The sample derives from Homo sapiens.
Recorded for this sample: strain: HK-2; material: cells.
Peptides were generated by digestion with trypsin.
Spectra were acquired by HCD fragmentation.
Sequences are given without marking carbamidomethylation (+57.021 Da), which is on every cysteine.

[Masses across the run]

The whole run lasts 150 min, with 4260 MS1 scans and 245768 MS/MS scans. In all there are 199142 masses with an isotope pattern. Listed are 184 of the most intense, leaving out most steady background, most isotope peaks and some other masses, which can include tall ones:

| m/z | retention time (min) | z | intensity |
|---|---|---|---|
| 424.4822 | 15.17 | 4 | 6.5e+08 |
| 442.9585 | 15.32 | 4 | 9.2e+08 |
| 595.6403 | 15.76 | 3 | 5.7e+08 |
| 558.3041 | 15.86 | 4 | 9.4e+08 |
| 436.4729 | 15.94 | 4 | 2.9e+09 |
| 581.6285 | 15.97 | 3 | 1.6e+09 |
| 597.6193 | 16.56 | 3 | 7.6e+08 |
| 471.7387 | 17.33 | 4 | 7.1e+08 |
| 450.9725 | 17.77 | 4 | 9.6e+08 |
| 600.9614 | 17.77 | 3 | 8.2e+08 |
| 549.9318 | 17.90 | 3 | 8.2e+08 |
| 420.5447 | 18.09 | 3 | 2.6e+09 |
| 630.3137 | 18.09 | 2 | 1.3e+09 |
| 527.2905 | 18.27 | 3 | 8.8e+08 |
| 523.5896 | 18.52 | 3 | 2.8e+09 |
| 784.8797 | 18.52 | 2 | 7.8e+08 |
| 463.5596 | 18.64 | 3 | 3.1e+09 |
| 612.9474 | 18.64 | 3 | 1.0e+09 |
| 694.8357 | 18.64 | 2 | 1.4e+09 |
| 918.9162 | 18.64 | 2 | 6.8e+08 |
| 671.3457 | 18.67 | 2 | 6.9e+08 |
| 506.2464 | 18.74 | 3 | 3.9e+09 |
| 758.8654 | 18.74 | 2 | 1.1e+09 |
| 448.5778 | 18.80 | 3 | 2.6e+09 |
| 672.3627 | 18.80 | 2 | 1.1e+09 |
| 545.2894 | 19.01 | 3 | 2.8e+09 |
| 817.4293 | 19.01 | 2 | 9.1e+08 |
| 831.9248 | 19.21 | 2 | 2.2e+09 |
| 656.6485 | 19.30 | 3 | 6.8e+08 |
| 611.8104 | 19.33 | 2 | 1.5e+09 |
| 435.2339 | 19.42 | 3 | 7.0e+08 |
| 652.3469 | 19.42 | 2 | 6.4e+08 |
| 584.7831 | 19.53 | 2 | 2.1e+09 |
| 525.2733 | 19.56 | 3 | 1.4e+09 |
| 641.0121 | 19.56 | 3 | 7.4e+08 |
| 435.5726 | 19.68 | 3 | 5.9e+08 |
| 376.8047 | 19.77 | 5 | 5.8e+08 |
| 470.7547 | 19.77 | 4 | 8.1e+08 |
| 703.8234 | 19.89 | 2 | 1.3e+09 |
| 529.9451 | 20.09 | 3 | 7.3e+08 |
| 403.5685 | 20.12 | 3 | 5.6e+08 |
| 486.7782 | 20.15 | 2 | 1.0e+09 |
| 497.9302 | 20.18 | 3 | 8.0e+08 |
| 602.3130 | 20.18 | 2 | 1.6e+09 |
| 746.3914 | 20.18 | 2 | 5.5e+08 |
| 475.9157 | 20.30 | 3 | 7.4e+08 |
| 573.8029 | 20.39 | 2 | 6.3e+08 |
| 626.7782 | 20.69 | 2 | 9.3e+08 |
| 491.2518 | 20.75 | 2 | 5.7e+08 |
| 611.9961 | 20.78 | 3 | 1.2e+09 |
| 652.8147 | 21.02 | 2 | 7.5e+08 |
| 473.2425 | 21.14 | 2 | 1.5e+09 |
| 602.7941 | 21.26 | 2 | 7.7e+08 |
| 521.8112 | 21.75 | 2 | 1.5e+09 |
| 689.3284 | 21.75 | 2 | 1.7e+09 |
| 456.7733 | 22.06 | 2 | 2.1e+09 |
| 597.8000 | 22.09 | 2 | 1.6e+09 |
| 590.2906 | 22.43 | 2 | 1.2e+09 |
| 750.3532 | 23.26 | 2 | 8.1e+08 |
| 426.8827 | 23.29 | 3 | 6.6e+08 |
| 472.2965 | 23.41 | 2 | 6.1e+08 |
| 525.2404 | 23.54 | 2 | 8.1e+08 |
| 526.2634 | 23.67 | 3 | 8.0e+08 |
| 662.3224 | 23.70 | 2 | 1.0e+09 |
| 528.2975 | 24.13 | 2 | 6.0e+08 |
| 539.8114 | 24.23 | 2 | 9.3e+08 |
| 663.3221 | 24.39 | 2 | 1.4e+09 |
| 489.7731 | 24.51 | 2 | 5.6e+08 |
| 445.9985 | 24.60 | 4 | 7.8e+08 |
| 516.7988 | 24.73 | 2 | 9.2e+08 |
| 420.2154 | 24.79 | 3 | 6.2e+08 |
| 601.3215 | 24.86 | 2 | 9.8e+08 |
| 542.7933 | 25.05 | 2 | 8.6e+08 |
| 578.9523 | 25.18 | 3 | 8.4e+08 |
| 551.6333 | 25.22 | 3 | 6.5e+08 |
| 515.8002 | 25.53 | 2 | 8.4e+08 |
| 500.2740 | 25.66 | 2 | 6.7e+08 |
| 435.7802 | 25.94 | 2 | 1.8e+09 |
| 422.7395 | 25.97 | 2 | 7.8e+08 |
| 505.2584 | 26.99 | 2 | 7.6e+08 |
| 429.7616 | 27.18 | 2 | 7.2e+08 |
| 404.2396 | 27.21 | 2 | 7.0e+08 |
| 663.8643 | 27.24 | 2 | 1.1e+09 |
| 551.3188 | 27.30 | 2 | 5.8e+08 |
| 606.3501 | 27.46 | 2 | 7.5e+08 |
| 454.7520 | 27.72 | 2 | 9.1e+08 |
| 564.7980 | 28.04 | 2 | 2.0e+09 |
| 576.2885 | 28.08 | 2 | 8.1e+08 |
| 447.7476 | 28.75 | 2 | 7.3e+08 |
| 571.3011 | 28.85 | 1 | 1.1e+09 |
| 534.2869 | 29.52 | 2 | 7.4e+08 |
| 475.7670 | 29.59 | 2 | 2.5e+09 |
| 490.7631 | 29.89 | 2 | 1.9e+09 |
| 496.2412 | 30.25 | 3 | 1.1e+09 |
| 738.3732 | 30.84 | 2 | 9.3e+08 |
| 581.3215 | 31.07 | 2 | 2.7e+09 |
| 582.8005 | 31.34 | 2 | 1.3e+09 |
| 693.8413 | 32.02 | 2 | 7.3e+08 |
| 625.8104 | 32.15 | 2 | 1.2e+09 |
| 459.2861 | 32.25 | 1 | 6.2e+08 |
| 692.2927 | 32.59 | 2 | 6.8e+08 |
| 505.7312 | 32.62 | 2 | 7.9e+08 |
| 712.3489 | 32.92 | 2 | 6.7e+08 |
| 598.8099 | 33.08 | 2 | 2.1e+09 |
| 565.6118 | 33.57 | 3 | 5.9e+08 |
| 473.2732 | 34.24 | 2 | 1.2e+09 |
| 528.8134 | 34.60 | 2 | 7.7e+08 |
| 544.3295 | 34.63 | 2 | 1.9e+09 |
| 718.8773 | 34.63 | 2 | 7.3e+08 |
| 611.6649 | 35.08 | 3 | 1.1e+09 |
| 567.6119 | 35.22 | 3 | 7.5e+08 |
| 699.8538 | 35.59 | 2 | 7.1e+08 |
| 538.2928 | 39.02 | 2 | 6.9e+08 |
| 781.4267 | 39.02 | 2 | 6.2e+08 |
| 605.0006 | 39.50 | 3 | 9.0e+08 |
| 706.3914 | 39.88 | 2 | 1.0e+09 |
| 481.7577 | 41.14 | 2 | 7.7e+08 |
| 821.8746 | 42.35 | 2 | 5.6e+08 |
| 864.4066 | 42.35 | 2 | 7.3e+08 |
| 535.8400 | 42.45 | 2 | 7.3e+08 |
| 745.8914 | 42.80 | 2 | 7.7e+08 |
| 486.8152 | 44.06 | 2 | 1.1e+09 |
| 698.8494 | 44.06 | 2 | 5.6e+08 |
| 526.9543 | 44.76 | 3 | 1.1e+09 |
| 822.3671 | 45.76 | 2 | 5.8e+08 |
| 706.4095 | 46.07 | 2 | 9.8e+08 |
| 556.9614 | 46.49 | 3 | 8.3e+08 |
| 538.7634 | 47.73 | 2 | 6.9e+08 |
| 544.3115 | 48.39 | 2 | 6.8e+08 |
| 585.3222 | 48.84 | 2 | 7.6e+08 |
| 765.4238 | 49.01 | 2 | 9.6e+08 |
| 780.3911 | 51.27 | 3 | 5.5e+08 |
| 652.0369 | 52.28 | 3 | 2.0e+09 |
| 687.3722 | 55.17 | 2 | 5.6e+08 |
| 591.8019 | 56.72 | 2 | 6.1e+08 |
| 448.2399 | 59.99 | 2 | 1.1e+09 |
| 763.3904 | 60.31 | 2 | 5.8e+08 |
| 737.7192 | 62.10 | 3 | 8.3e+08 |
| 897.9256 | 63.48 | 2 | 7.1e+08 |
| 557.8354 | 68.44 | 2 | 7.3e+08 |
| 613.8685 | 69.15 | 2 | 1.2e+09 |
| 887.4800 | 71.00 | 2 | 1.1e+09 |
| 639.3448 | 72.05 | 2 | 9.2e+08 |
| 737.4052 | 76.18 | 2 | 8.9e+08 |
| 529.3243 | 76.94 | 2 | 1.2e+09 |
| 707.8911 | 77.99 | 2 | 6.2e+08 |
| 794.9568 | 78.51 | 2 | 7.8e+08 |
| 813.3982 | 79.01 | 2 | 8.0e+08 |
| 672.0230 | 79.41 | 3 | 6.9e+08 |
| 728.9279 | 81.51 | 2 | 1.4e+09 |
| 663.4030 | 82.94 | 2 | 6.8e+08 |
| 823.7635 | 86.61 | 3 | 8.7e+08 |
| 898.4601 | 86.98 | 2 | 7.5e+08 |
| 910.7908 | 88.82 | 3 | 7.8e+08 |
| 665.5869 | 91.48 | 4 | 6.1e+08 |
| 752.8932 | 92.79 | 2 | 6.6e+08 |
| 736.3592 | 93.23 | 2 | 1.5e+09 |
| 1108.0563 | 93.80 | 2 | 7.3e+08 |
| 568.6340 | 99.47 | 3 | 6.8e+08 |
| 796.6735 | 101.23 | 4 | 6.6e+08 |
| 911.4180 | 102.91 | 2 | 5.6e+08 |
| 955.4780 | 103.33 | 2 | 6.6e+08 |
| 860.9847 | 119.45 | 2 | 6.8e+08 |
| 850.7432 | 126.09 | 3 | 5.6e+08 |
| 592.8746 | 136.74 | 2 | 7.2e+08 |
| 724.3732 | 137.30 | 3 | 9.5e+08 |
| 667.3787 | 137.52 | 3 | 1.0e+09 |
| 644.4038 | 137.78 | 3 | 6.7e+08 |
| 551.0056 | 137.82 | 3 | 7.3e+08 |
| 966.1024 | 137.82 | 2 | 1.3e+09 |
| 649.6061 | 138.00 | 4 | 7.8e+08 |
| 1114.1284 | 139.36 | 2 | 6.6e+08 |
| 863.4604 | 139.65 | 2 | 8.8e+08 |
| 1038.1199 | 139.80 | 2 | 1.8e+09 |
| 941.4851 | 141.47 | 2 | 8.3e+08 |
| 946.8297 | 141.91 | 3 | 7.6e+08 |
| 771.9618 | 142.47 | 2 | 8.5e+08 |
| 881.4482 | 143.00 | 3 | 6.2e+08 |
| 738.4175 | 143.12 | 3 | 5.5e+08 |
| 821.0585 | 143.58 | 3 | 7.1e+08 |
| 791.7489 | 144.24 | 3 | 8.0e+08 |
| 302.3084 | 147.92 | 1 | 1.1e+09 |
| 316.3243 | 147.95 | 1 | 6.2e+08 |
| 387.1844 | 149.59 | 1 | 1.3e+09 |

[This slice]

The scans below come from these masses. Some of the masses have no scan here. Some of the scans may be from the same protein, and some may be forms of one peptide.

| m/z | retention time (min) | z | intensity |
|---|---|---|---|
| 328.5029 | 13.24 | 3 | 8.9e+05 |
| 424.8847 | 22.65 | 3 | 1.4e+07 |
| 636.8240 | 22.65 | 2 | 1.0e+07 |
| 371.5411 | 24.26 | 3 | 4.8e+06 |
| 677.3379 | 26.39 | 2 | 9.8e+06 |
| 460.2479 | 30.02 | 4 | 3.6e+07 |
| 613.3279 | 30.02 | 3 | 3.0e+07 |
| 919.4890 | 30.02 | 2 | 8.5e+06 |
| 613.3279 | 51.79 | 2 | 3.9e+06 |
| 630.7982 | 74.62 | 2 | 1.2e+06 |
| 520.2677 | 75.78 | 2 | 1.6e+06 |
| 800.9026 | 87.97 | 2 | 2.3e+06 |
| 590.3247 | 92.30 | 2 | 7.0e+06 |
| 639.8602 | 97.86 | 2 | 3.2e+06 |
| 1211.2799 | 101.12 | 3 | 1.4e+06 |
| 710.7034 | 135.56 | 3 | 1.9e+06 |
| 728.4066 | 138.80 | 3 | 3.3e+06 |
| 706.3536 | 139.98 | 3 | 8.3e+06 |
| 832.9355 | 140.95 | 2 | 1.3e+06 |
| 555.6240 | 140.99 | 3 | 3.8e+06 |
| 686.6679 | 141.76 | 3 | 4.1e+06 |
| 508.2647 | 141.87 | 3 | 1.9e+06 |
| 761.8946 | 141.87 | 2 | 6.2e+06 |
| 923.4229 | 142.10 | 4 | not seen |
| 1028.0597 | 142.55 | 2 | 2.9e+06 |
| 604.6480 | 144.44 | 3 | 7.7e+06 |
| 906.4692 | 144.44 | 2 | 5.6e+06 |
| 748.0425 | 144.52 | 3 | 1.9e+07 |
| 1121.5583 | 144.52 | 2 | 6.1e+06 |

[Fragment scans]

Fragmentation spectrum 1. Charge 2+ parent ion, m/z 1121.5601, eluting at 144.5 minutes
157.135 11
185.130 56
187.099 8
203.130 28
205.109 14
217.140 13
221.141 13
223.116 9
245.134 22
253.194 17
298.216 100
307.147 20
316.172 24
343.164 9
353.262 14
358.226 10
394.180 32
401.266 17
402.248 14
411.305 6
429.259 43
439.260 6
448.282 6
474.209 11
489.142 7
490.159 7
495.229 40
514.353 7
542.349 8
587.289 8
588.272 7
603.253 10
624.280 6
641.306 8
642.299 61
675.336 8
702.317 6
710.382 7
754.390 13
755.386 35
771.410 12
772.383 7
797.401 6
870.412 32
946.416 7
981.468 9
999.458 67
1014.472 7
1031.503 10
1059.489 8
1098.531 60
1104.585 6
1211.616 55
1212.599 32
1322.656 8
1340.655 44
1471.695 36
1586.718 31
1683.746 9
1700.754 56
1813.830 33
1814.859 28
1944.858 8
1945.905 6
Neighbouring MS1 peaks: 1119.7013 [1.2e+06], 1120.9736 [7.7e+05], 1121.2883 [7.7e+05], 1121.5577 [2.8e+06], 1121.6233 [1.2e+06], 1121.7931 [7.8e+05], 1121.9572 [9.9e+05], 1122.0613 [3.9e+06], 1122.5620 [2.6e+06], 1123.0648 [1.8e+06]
Interpreted peaks:
mz,ion
157.14,a2
185.13,b2
217.14,internal LM-CO
245.13,internal LM
298.22,b3
307.15,y2
316.17,internal ALM
343.16,internal LND
394.18,y3
401.27,a4
429.26,b4
474.21,internal MLND
495.23,y4
542.35,b5
642.30,y5
754.39,b7-NH3
755.39,y6
771.41,b7
870.41,y7
999.46,y8
1014.47,b9-NH3
1031.50,b9
1098.53,y9
1211.62,y10
1322.66,y11-H2O
1340.66,y11
1471.70,y12
1586.72,y13
1683.75,y14-NH3
1700.75,y14
Best candidate: LALMLNDMELVEDIFTSCK
Chance of being right: 99%

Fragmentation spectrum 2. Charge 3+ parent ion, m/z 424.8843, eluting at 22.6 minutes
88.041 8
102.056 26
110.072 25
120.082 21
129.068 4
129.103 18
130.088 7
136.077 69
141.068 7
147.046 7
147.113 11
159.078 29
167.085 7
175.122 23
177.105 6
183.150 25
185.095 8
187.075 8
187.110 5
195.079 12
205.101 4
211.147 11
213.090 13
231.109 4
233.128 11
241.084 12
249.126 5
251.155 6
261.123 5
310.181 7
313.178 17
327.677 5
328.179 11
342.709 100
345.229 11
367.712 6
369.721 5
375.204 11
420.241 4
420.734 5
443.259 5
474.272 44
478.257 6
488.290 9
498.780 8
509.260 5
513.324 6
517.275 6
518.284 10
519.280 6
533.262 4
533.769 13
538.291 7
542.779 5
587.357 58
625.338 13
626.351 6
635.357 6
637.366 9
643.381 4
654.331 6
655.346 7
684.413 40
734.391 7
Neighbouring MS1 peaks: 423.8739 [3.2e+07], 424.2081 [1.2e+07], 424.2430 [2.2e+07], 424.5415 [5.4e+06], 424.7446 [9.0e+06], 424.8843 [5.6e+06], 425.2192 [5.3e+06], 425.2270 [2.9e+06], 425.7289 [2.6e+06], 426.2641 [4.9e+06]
Interpreted peaks:
mz,ion
102.06,a1
110.07,H immonium
120.08,F immonium
129.10,y1-H2O
130.09,y1-NH3
147.11,y1
241.08,b2-H2O
313.18,y5++
369.72,y6++
375.20,y3
443.26,y7++
488.29,y4
498.78,y8-H2O++
Best candidate: EEEFIHINNK
Chance of being right: 95%

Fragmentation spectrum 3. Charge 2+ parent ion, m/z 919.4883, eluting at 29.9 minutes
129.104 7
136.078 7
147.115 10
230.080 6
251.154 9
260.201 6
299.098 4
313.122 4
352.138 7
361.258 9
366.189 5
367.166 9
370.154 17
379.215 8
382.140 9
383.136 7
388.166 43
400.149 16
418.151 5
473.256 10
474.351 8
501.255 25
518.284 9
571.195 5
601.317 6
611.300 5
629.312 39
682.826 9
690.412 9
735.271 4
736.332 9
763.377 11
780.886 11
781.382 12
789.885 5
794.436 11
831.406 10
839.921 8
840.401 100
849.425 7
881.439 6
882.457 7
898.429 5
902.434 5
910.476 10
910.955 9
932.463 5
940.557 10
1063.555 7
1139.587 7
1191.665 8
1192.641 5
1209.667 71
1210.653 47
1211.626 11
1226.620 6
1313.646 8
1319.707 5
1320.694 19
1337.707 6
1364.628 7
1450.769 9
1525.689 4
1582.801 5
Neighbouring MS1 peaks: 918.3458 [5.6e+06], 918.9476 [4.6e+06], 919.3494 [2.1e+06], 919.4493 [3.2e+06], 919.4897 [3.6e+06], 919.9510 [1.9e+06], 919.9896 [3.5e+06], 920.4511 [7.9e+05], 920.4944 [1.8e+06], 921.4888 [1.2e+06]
Interpreted peaks:
mz,ion
129.10,y1-H2O
136.08,Y immonium
147.12,y1
251.15,internal HL
260.20,y2
370.15,b3-H2O
379.22,internal HLQ
388.17,b3
473.26,a4
501.26,b4
601.32,a5
611.30,b5-H2O
629.31,b5
682.83,b12++
690.41,y6
780.89,b14-H2O++
781.38,b14-NH3++
789.89,b14++
794.44,y14++
898.43,b8
910.48,parent-H2O++
910.96,parent-NH3++
940.56,y8
1191.67,y11-H2O
1192.64,y11-NH3
1209.67,y11
1319.71,y12-H2O
1320.69,y12-NH3
1337.71,y12
1364.63,b12
1450.77,y13
Best candidate: YSHLQPGDHLTDITLK
Chance of being right: 99%

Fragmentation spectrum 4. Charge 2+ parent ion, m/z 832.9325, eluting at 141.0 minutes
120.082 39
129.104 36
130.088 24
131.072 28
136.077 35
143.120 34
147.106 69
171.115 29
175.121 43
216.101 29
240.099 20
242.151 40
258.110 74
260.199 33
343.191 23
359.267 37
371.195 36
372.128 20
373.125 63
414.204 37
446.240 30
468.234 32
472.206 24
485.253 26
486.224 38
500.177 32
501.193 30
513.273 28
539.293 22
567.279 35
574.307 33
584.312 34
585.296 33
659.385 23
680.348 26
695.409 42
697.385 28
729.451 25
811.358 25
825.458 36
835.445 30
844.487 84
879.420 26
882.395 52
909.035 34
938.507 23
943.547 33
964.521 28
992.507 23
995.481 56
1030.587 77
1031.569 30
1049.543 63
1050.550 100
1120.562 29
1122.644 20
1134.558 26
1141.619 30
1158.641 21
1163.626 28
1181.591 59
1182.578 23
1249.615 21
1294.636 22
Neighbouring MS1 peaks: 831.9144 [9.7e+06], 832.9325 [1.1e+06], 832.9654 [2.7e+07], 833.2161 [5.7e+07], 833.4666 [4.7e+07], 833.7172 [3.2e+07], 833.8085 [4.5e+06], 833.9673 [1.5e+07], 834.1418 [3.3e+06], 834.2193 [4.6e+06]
Interpreted peaks:
mz,ion
175.12,y1
240.10,b3-H2O
258.11,b3
371.20,b4
811.36,y7
882.40,y8
995.48,y9
1181.59,y11
1294.64,y12
Best candidate: AADIISVLAMTMSGER
Chance of being right: 90%

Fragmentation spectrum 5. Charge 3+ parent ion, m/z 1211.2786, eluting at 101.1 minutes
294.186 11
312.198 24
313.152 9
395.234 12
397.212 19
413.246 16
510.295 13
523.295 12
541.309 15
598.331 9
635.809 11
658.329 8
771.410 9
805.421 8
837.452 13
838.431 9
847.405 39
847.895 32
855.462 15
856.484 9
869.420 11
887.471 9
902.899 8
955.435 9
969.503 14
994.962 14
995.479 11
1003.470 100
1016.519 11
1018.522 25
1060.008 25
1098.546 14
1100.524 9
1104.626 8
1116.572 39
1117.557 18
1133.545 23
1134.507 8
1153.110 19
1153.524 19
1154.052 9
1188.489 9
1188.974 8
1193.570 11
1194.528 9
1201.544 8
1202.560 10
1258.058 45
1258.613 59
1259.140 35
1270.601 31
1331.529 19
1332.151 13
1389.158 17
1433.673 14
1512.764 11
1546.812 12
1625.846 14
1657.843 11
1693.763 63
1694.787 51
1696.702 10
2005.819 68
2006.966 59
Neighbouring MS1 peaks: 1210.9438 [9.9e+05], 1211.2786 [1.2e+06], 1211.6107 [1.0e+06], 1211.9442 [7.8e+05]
Interpreted peaks:
mz,ion
294.19,b3-H2O
312.20,b3
313.15,internal PSQ
395.23,b4-H2O
397.21,internal PIGE
413.25,b4
510.30,internal PIGEI
523.30,b5-H2O
541.31,b5
598.33,b6
635.81,y11++
837.45,b9-H2O
838.43,b9-NH3
847.41,y14++
855.46,b9
887.47,y8
902.90,y15-NH3++
969.50,b10
994.96,y17-NH3++
1003.47,y17++
1018.52,y9
1060.01,y18++
1098.55,b11-H2O
1116.57,b11
1133.55,y10
1270.60,y11
1433.67,y12
1512.76,b15
1625.85,b16
1693.76,y14
Best candidate: TPITQGTGVNFPIGEIPSQPYYHDMNSGVNLQR with an M+1 precursor
Chance of being right: 25%
Could also be: TPITQGTGVNFPIGEIPSQ[Deamidated]PYYHDMNSGVNLQR (10%); something else (65%)

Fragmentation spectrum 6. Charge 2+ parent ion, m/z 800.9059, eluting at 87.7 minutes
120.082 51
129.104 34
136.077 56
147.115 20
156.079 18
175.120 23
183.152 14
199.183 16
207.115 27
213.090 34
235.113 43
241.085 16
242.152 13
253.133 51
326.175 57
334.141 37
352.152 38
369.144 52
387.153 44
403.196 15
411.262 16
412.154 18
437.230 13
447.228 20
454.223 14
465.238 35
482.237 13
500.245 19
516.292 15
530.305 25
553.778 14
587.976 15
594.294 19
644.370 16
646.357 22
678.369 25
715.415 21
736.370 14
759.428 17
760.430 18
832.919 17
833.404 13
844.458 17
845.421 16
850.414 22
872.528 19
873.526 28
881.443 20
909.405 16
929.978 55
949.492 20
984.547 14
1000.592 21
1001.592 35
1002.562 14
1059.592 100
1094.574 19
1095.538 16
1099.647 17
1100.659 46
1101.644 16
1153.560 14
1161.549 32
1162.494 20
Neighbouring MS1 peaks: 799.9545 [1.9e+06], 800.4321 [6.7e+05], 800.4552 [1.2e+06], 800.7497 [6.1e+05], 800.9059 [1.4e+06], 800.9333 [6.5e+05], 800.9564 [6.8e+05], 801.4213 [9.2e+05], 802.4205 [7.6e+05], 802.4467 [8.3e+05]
Interpreted peaks:
mz,ion
120.08,F immonium
129.10,y1-H2O
147.12,y1
207.12,a2
235.11,b2
447.23,y4
594.29,y5
736.37,y7
850.41,y8
949.49,y9
Best candidate: SFVNGFVNAAFGQDK
Chance of being right: 90%

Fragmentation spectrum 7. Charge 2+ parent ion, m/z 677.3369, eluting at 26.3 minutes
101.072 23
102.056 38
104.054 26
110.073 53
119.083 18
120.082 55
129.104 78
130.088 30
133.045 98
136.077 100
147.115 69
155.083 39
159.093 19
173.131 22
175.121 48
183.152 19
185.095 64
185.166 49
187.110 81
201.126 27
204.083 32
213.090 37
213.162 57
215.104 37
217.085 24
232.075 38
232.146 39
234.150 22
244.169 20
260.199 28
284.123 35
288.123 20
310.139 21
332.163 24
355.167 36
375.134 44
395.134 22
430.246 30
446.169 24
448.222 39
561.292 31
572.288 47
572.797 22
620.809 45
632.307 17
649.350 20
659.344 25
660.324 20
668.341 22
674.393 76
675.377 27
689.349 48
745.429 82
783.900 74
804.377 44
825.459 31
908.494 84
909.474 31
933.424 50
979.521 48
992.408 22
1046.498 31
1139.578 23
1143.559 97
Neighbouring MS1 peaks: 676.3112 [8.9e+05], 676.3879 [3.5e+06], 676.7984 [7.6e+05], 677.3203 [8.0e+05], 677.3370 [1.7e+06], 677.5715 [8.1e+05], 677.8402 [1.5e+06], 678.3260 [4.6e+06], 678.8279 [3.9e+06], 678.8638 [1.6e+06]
Interpreted peaks:
mz,ion
129.10,y1-H2O
130.09,y1-NH3
133.05,C(cam) immonium
136.08,Y immonium
147.12,y1
187.11,a2
215.10,b2
260.20,y2
375.13,b3
446.17,b4
674.39,y7
745.43,y8
908.49,y9
979.52,y10
1139.58,y11
Best candidate: DVCAYAGSGNVLK
Chance of being right: 99%

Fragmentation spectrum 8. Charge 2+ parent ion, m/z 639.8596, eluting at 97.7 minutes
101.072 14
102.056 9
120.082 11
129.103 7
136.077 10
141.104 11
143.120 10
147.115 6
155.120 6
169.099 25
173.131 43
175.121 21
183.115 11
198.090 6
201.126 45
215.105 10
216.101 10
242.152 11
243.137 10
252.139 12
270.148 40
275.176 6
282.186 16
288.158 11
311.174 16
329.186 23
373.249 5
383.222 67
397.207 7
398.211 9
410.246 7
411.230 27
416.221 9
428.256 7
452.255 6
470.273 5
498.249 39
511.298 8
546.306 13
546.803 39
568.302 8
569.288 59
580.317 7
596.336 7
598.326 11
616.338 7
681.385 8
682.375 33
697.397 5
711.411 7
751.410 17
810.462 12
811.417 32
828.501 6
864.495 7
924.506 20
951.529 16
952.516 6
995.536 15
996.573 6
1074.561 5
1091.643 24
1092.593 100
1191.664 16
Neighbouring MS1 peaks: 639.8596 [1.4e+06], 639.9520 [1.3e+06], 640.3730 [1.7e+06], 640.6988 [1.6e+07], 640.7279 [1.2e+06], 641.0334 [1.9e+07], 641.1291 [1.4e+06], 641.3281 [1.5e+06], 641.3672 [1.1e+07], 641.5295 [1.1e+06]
Interpreted peaks:
mz,ion
101.07,Q immonium
120.08,F immonium
129.10,y1-H2O
147.12,y1
215.11,b2
275.18,y2
751.41,y6
864.50,y7
951.53,y8
Best candidate: VDISLTDFIQK
Chance of being right: 90%

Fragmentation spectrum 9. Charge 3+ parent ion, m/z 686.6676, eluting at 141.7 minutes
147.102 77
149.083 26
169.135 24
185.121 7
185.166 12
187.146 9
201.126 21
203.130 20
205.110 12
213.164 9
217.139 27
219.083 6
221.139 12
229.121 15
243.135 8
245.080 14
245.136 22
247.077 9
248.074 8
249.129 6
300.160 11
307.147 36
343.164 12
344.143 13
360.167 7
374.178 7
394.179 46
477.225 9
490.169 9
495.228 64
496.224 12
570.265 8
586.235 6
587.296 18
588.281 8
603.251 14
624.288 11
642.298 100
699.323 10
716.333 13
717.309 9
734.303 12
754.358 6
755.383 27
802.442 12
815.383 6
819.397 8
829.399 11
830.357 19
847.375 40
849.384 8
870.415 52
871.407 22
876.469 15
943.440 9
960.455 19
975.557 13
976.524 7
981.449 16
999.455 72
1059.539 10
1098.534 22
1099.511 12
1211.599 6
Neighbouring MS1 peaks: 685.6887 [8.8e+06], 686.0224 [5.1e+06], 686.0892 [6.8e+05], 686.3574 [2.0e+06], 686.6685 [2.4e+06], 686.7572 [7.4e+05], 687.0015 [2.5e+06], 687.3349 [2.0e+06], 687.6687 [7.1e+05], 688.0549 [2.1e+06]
Relative to scan 1, this peptide measures about 184.12 Da lighter. Recurring here: scan 1's y3, y4, y5, y6, y7, y8, y9 and y10. Moved by the same mass: scan 1's b4 to 245.14 (b2 here), b7 to 587.30 (b5 here), b9 to 847.38 (b7 here).
Interpreted peaks:
mz,ion
185.17,internal LV-CO
201.13,internal VE-CO
213.16,internal LV
217.14,a2
219.08,internal DM-CO
229.12,internal VE
243.14,internal EL
245.08,internal ED
245.14,b2
247.08,internal DM
248.07,internal SC
307.15,y2
343.16,internal LND
374.18,internal MEL
394.18,y3
477.23,y4-H2O
490.17,internal NDME
495.23,y4
570.27,b5-NH3
587.30,b5
624.29,y5-H2O
642.30,y5
755.38,y6
830.36,b7-NH3
847.38,b7
870.42,y7
943.44,b8-NH3
960.46,b8
981.45,y8-H2O
999.46,y8
1059.54,b9
1098.53,y9
1211.60,y10
Best candidate: LMLNDMELVEDIFTSCK
Chance of being right: 99%

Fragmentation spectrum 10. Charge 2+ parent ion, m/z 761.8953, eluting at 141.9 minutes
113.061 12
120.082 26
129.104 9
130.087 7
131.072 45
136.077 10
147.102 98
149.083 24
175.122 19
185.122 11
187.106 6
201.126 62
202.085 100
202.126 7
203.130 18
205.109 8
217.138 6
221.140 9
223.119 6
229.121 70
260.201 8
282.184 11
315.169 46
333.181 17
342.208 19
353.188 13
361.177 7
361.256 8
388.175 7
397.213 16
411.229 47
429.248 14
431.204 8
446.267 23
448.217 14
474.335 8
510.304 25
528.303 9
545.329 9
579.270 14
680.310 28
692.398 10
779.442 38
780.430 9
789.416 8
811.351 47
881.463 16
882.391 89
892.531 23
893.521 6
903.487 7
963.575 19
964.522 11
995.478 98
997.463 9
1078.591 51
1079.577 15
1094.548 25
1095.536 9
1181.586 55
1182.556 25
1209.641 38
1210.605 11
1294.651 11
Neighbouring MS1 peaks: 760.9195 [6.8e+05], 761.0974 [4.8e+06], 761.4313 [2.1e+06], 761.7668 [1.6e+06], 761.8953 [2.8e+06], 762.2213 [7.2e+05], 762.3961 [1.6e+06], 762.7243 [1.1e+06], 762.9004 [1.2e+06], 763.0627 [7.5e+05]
Relative to scan 4, this peptide measures about 142.07 Da lighter. Shared peaks include that scan's y1, y7, y8, y9, y11 and y12. Moved by the same mass: scan 4's b4 to 229.12 (b2 here).
Interpreted peaks:
mz,ion
175.12,y1
201.13,a2
229.12,b2
342.21,b3
361.18,y3
411.23,b4-H2O
448.22,y4
510.30,b5-H2O
528.30,b5
579.27,y5
680.31,y6
811.35,y7
882.39,y8
995.48,y9
1094.55,y10
1181.59,y11
1294.65,y12
Best candidate: DIISVLAMTMSGER
Chance of being right: 99%

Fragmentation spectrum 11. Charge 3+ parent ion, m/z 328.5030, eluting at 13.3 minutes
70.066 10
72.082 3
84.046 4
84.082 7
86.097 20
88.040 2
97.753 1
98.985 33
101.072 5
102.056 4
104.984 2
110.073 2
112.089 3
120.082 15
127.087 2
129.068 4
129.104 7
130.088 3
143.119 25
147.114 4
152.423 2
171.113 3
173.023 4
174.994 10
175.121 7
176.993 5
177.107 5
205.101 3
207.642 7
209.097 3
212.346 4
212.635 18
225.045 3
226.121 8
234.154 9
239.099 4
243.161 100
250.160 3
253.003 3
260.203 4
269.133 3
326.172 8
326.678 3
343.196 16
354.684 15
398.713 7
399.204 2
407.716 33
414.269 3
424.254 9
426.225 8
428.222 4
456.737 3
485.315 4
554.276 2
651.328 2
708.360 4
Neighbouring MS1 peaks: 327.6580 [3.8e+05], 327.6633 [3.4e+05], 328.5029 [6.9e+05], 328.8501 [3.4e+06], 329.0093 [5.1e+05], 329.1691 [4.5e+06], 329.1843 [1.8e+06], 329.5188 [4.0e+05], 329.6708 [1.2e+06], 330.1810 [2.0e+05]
Interpreted peaks:
mz,ion
70.07,P immonium
84.05,Q-NH3 immonium
101.07,a2
110.07,H immonium
112.09,R-NH3 immonium
120.08,F immonium
129.07,b2
175.12,y1
205.10,y3-NH3++
269.13,y4-NH3++
326.17,y5++
354.68,y6++
426.23,y3
428.22,y7++
456.74,y8++
554.28,y4
651.33,y5
708.36,y6
Best candidate: AGFGPQHNR
Chance of being right: 99%

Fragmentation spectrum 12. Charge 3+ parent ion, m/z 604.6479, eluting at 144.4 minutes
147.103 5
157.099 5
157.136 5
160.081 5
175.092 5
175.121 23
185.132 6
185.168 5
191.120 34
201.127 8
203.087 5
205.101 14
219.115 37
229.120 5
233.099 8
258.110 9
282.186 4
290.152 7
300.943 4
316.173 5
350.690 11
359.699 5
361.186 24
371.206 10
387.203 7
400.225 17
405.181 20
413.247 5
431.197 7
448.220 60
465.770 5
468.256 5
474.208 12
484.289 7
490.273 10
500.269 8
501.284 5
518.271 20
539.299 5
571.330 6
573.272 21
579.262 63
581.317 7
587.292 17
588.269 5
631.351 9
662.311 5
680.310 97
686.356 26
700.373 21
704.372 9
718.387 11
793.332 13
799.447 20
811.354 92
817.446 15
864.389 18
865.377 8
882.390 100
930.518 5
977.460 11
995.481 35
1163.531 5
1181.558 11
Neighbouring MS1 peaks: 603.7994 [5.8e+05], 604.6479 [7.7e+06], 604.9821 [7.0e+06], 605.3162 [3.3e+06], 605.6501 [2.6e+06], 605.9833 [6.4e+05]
Against scan 4, the neutral mass is about 147.07 Da heavier. The peaks in common include scan 4's y1, y7, y8 and y9. Shifted by that mass: scan 4's b3 to 405.18 (b4 here), b4 to 518.27 (b5 here).
Interpreted peaks:
mz,ion
157.14,internal LA-CO
175.09,internal AM-CO
175.12,y1
185.13,internal LA
191.12,a2
201.13,internal IS
203.09,internal AM
205.10,internal MT-CO
219.12,b2
229.12,internal DI
233.10,internal MT
258.11,internal AAD
290.15,b3
316.17,internal LAM
361.19,y3
405.18,b4
431.20,y4-NH3
448.22,y4
490.27,a5
518.27,b5
579.26,y5
631.35,b6
680.31,y6
700.37,b7-H2O
704.37,y13++
718.39,b7
793.33,y7-H2O
799.45,b8-H2O
811.35,y7
817.45,b8
864.39,y8-H2O
882.39,y8
977.46,y9-H2O
995.48,y9
Best candidate: FAADIISVLAMTMSGER
Chance of being right: 99%

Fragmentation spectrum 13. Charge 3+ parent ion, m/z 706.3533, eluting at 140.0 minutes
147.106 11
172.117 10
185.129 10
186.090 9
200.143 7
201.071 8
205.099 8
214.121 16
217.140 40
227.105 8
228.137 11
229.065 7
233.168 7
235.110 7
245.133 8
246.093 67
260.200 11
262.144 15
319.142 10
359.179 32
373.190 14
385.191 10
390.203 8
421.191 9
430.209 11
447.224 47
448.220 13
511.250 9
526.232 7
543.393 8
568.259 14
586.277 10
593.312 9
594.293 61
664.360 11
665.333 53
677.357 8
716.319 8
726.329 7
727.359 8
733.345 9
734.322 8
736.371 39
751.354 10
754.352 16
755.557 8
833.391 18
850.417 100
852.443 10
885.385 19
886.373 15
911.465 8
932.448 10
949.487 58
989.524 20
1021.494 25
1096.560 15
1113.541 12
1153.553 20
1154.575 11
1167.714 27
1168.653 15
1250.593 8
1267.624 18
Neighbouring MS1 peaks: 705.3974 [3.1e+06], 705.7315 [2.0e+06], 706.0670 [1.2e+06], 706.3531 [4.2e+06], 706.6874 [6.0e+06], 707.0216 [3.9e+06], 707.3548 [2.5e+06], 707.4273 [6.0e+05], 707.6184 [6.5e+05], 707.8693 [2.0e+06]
Compared with scan 6, the neutral mass is about 516.24 Da heavier. Shared peaks include scan 6's y4, y5, y7 and y9. Shifted by that mass: scan 6's b2 to 751.35 (b7 here).
Interpreted peaks:
mz,ion
185.13,internal LA
186.09,internal NA
200.14,internal NL-CO
205.10,internal GF
214.12,internal VN
228.14,internal NL
229.07,b2-NH3
235.11,internal SF
246.09,b2
262.14,y2
319.14,internal NGF
359.18,b3
390.20,y3
430.21,b4
447.22,y4
586.28,b6-H2O
594.29,y5
665.33,y6
733.35,b7-H2O
734.32,b7-NH3
736.37,y7
751.35,b7
833.39,b8-NH3
850.42,b8
932.45,y9-NH3
949.49,y9
1021.49,b10
1096.56,y10
1250.59,b12-NH3
1267.62,b12
Best candidate: MNLASSFVNGFVNAAFGQDK
Chance of being right: 99%

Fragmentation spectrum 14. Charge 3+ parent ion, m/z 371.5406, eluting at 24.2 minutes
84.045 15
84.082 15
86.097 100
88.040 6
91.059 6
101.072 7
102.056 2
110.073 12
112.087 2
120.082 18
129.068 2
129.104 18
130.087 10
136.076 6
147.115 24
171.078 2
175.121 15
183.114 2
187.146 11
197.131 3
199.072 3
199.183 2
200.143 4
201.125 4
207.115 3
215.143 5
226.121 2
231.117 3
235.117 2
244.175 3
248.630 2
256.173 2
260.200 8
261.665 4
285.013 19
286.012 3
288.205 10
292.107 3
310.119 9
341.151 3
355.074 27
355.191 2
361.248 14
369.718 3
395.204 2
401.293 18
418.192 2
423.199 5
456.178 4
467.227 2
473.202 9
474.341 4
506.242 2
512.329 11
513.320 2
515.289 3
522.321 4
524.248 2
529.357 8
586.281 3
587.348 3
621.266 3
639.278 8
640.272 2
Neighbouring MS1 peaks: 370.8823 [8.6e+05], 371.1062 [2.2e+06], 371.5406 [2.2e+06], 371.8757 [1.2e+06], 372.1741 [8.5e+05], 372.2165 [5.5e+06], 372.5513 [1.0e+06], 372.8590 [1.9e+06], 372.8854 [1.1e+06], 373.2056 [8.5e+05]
Relative to scan 3, this peptide measures about 725.36 Da lighter. Recurring here: that scan's y1 and y2. Moved by the same mass: scan 3's b12 to 639.28 (b6 here).
Interpreted peaks:
mz,ion
84.08,K-NH3 immonium
86.10,L/I immonium
88.04,D immonium
110.07,H immonium
129.10,y1-H2O
130.09,y1-NH3
147.12,y1
260.20,y2
292.11,b3-H2O
310.12,b3
361.25,y3
423.20,b4
467.23,internal DHLT
474.34,y4
506.24,b5-H2O
524.25,b5
621.27,b6-H2O
639.28,b6
Best candidate: GDHLTDITLK
Chance of being right: 99%

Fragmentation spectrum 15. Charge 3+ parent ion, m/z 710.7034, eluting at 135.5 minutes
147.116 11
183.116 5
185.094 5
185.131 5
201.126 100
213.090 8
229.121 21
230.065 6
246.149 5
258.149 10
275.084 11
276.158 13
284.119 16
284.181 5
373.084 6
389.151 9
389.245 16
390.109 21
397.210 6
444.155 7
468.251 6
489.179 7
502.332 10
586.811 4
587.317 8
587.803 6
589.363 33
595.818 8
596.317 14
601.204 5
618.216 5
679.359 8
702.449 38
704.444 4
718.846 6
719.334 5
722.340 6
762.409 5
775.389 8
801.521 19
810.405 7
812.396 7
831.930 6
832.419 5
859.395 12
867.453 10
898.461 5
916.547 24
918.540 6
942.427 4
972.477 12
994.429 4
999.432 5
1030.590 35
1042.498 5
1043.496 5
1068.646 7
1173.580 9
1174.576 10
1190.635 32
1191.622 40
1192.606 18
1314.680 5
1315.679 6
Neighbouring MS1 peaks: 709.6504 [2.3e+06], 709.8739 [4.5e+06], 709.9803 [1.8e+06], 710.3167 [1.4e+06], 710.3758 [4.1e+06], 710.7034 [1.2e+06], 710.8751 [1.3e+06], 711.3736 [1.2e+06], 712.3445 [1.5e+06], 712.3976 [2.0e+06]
Interpreted peaks:
mz,ion
185.09,a2
213.09,b2
397.21,b4
468.25,b5
718.85,y12++
722.34,y6
775.39,y13++
831.93,y14++
859.40,y7
867.45,y15++
972.48,y8
Best candidate: DPALALLSDYVLHNSNTMR
Chance of being right: 90%

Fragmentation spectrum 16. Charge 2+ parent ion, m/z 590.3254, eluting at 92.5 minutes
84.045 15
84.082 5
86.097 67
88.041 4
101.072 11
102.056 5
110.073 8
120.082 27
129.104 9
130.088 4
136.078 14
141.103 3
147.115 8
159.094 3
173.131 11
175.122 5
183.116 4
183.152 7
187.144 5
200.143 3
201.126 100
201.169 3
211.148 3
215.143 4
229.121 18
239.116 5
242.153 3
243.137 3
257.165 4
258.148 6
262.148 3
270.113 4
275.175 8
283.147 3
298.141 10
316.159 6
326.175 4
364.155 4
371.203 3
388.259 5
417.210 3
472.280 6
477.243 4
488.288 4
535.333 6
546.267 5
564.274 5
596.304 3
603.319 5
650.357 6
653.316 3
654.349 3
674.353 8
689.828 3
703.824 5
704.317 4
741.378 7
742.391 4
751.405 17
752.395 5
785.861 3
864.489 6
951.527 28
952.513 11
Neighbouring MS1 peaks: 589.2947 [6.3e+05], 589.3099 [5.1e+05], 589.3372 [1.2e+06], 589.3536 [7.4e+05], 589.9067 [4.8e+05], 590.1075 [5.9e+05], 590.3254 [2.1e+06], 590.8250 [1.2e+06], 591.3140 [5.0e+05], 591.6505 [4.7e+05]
Relative to scan 8, this peptide measures about 99.07 Da lighter. The peaks in common include that scan's y1, y2, y6, y7 and y8.
Interpreted peaks:
mz,ion
84.05,Q-NH3 immonium
84.08,K-NH3 immonium
86.10,L/I immonium
88.04,a1
101.07,Q immonium
120.08,F immonium
129.10,y1-H2O
130.09,y1-NH3
147.12,y1
187.14,internal LT-CO
201.13,a2
215.14,internal LT
229.12,b2
242.15,internal IQ
257.17,y2-H2O
258.15,y2-NH3
275.18,y2
298.14,b3-H2O
316.16,b3
364.16,internal TDF
388.26,y3
477.24,internal LTDF
535.33,y4
650.36,y5
751.41,y6
864.49,y7
951.53,y8
Best candidate: DISLTDFIQK
Chance of being right: 99%

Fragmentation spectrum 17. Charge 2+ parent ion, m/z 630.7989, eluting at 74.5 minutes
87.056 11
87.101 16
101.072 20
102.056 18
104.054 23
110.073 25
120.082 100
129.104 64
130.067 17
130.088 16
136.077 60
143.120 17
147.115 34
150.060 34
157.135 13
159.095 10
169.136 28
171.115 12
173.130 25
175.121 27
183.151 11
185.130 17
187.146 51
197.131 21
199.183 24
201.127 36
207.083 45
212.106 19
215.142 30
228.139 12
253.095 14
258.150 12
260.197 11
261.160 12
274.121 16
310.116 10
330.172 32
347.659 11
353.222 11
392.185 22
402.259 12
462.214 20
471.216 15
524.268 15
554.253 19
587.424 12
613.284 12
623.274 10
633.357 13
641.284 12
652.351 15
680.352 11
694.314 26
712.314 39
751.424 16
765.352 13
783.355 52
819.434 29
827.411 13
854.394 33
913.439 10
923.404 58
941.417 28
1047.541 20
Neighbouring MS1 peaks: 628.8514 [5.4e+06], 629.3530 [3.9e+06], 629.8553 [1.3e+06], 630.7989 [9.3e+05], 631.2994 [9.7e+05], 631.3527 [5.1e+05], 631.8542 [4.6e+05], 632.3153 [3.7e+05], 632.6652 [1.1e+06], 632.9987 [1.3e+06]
Interpreted peaks:
mz,ion
104.05,M immonium
110.07,H immonium
150.06,y1
207.08,y2
253.10,b2
258.15,internal SLG
310.12,b3
347.66,b7-H2O++
392.19,b8++
462.21,b10-H2O++
471.22,b10++
554.25,b5
613.28,a6
623.27,b6-H2O
641.28,b6
694.31,b7-H2O
712.31,b7
765.35,b8-H2O
783.36,b8
854.39,b9
923.40,b10-H2O
941.42,b10
Best candidate: DHGMLSAAASLGM
Chance of being right: 99%

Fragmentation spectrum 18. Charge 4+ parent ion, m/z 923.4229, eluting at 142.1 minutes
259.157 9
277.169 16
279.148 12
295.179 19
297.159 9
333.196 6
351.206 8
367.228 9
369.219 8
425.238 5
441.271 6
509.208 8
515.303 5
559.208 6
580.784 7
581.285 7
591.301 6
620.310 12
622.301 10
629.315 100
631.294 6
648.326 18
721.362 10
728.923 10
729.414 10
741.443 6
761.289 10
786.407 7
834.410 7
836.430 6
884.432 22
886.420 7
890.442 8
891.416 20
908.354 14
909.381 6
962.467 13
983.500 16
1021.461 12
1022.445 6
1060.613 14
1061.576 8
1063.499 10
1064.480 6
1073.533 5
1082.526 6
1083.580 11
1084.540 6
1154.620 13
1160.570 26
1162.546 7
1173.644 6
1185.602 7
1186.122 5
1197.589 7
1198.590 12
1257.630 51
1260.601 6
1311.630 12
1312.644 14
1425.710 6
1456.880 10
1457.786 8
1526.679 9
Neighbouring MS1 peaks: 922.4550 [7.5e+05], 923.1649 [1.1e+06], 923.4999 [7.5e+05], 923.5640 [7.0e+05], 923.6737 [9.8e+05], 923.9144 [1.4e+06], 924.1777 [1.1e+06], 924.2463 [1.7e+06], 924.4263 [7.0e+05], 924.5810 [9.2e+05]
Interpreted peaks:
mz,ion
559.21,b6
580.78,y11++
581.29,y11++ 13C
591.30,y5
620.31,y12-H2O++
629.32,y12++
631.29,y6-NH3
648.33,y6
761.29,b8
834.41,y7
908.35,b9
962.47,y9
1160.57,y11
1257.63,y12
Best candidate: AAGDDEAMFIDENFCTALEYGLPPTAGWGMGIDR
Chance of being right: 90%
Likely interfering peptide: VILSTNIAETSITINDVVYVIDSCK/3 at m/z 923.17, with y4 509.21, y5 622.30, y6 721.36, y7 884.43, y8 983.50

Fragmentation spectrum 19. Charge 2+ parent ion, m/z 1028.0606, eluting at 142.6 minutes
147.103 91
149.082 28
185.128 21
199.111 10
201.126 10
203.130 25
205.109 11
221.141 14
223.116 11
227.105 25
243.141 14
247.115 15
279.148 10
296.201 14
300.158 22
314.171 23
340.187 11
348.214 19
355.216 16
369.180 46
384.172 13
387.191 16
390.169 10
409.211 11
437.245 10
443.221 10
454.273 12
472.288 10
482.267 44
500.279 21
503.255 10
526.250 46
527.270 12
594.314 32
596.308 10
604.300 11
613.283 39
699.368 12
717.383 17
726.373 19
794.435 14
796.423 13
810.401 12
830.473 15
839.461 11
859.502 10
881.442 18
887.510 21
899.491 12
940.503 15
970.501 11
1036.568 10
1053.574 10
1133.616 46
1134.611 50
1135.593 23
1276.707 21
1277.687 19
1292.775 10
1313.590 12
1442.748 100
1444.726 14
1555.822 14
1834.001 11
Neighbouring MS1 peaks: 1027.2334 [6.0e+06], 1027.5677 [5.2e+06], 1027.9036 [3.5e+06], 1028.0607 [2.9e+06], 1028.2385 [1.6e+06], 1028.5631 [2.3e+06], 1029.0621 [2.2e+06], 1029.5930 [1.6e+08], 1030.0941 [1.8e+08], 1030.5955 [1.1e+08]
Interpreted peaks:
mz,ion
300.16,b3
369.18,b4-H2O
387.19,b4
390.17,internal PYE
482.27,b5-H2O
500.28,b5
503.26,internal IPYE
526.25,y4
604.30,internal PYEIT
613.28,y5
726.37,y6
839.46,y7
940.50,y8
1053.57,y9
1442.75,y12
1555.82,y13
Best candidate: GELSIIPYEITLLSPCLH
Chance of being right: 99%

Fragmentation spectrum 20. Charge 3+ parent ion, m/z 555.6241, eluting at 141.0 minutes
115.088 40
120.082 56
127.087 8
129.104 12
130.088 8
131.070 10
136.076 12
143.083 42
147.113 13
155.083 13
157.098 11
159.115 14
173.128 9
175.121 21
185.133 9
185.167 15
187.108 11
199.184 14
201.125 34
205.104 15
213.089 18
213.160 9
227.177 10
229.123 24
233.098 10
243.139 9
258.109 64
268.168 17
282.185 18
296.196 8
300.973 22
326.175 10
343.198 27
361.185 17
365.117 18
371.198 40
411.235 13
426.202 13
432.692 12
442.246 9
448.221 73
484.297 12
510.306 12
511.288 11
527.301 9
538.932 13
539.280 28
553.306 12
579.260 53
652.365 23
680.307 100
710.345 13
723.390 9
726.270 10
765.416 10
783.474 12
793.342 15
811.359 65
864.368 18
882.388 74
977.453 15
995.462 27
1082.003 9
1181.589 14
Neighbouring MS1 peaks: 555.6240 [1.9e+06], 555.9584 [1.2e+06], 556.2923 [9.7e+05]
The same neutral mass as scan 4, in a different charge state and at about the same time. The peaks in common include that scan's b3, b4, y1, y7, y8, y9 and y11.
Interpreted peaks:
mz,ion
115.09,a2
143.08,b2
159.12,internal SV-CO
175.12,y1
185.17,internal VL-CO
187.11,internal SV
199.18,internal II-CO
201.13,internal IS
205.10,internal MT-CO
213.16,internal VL
227.18,internal II
229.12,internal DI
233.10,internal MT
258.11,b3
361.19,y3
371.20,b4
432.69,y8-H2O++
448.22,y4
553.31,b6-H2O
579.26,y5
652.37,b7-H2O
680.31,y6
783.47,b8
793.34,y7-H2O
811.36,y7
864.37,y8-H2O
882.39,y8
977.45,y9-H2O
995.46,y9
1181.59,y11
Best candidate: AADIISVLAMTMSGER
Chance of being right: 99%

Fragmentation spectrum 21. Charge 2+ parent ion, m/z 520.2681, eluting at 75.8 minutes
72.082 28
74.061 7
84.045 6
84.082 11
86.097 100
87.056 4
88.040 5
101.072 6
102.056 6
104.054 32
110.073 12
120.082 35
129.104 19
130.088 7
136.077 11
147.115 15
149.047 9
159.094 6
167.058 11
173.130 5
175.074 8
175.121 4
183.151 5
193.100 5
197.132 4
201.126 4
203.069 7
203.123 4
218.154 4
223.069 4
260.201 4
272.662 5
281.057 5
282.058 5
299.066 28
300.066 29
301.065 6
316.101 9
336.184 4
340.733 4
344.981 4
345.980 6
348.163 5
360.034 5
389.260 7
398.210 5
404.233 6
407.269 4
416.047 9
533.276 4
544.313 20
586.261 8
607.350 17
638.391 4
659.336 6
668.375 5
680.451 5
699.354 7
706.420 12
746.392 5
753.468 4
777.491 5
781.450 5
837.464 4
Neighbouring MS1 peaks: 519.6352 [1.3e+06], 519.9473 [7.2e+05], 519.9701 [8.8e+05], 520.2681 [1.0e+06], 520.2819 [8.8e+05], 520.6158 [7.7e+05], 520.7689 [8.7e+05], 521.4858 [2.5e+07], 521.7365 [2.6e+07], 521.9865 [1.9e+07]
Interpreted peaks:
mz,ion
72.08,V immonium
84.05,E-H2O immonium
84.08,K-NH3 immonium
86.10,L/I immonium
88.04,a1
102.06,E immonium
104.05,M immonium
120.08,F immonium
129.10,y1-H2O
130.09,y1-NH3
147.12,y1
175.07,a2
203.07,b2
260.20,y2
316.10,b3-H2O
389.26,y3-H2O
407.27,y3
607.35,y5
706.42,y6
837.46,y7
Best candidate: DSMVAEFLK
Chance of being right: 99%

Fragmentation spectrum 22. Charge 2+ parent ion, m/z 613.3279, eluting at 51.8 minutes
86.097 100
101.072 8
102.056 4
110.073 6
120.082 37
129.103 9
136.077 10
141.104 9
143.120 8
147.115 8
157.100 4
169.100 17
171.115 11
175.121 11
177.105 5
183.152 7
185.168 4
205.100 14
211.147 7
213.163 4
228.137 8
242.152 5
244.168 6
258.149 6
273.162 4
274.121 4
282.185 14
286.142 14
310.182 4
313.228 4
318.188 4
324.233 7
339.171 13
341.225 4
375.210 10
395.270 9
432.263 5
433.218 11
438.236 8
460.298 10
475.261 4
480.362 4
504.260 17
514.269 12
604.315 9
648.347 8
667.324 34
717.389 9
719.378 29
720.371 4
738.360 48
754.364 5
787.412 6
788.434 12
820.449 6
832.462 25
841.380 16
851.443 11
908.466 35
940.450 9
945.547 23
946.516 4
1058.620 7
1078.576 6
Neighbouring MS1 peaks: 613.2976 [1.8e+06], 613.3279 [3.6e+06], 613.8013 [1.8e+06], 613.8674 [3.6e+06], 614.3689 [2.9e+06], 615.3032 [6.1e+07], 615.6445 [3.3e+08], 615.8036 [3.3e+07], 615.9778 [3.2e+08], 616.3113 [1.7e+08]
Interpreted peaks:
mz,ion
86.10,L/I immonium
120.08,F immonium
136.08,Y immonium
143.12,internal GL-CO
171.12,internal GL
175.12,y1
177.11,a2
205.10,b2
228.14,internal GLG
242.15,internal GLA
318.19,b3
375.21,b4
433.22,y4
504.26,y5
604.32,parent-H2O++
667.32,y6
738.36,y7
851.44,y8
908.47,y9
1078.58,y11
Best candidate: FGLGLAYAGSNR
Chance of being right: 99%

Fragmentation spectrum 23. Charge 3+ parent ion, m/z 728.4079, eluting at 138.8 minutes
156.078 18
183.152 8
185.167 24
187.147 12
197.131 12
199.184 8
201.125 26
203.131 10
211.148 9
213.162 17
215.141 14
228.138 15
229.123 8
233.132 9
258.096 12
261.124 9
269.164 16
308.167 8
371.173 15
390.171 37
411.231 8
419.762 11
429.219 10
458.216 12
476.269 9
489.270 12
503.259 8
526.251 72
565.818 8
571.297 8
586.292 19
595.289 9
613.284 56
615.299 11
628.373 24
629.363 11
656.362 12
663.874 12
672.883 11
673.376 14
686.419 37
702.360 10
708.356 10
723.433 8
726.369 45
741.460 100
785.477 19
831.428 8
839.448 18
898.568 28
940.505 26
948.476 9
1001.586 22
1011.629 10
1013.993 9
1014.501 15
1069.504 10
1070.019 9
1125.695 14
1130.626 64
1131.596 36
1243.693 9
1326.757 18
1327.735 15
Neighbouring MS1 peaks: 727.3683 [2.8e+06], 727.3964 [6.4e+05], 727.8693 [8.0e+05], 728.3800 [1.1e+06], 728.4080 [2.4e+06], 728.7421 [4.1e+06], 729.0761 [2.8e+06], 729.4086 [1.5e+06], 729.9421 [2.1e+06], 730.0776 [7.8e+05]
Against scan 19, the neutral mass is about 128.10 Da heavier. The peaks in common include scan 19's y4, y5, y6, y7 and y8. Shifted by that mass: that scan's b5 to 628.37 (b6 here).
Interpreted peaks:
mz,ion
156.08,y1
183.15,internal IP-CO
187.15,internal IT-CO
197.13,internal IT-H2O
201.13,internal LS
211.15,internal IP
215.14,internal IT
233.13,internal PY-CO
258.10,internal PC
261.12,internal PY
269.16,y2
390.17,internal PYE
411.23,b4-NH3
419.76,b8++
458.22,internal LSPC
503.26,internal IPYE
526.25,y4
565.82,b10++
613.28,y5
628.37,b6
663.87,b12-H2O++
672.88,b12++
708.36,y6-H2O
726.37,y6
741.46,b7
839.45,y7
940.51,y8
1001.59,b9
1130.63,b10
1326.76,b12-H2O
1327.74,b12-NH3
Best candidate: KGELSIIPYEITLLSPCLH
Chance of being right: 99%

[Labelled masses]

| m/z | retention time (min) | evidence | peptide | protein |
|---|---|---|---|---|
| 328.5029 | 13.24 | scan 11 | AGFGPQHNR | OCIAD2 |
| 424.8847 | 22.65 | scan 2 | EEEFIHINNK | KARS1 |
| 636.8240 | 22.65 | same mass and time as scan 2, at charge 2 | EEEFIHINNK | KARS1 |
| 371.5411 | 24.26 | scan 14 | GDHLTDITLK | KARS1 |
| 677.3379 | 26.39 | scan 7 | DVCAYAGSGNVLK | PSMD2 |
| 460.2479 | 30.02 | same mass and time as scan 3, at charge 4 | YSHLQPGDHLTDITLK | KARS1 |
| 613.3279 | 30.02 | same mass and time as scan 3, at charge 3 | YSHLQPGDHLTDITLK | KARS1 |
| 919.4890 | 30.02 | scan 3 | YSHLQPGDHLTDITLK | KARS1 |
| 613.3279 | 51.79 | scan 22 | FGLGLAYAGSNR | PSMD2 |
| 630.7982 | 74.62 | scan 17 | DHGMLSAAASLGM | PSMD2 |
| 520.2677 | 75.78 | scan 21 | DSMVAEFLK | CAP2 |
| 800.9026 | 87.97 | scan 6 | SFVNGFVNAAFGQDK | PSMD2 |
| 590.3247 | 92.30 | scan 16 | DISLTDFIQK | KARS1 |
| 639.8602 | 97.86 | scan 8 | VDISLTDFIQK | KARS1 |
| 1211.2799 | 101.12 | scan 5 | TPITQGTGVNFPIGEIPSQPYYHDMNSGVNLQR with an M+1 precursor (only a guess) | NFIB, if the peptide is right |
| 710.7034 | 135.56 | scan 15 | DPALALLSDYVLHNSNTMR | PSMD2 |
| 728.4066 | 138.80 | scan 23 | KGELSIIPYEITLLSPCLH | KARS1 |
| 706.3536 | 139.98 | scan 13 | MNLASSFVNGFVNAAFGQDK | PSMD2 |
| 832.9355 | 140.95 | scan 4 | AADIISVLAMTMSGER | PSMD2 |
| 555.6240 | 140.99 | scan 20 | AADIISVLAMTMSGER | PSMD2 |
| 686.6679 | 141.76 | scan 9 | LMLNDMELVEDIFTSCK | PSMD2 |
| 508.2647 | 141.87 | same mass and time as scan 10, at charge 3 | DIISVLAMTMSGER | PSMD2 |
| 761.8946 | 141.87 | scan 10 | DIISVLAMTMSGER | PSMD2 |
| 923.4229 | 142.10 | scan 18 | AAGDDEAMFIDENFCTALEYGLPPTAGWGMGIDR | KARS1 |
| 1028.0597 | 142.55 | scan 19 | GELSIIPYEITLLSPCLH | KARS1 |
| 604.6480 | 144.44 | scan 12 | FAADIISVLAMTMSGER | PSMD2 |
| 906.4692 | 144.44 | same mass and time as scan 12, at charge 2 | FAADIISVLAMTMSGER | PSMD2 |
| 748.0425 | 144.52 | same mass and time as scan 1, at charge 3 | LALMLNDMELVEDIFTSCK | PSMD2 |
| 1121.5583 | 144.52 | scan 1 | LALMLNDMELVEDIFTSCK | PSMD2 |

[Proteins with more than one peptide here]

- Scans 1, 4, 6, 7, 9, 10, 12, 13, 15, 17, 20 and 22: 11 peptides of 26S proteasome non-ATPase regulatory subunit 2 (PSMD2, Q13200). These scans cover residues 121-137, 268-286, 370-389, 404-416, 460-478, 483-494 and 596-608 of its 908 residues.
- Scans 2, 3, 8, 14, 16, 18, 19 and 23: 8 peptides of Lysine--tRNA ligase (KARS1, Q15046). These scans cover residues 101-127, 166-175, 193-211 and 520-553 of its 597 residues.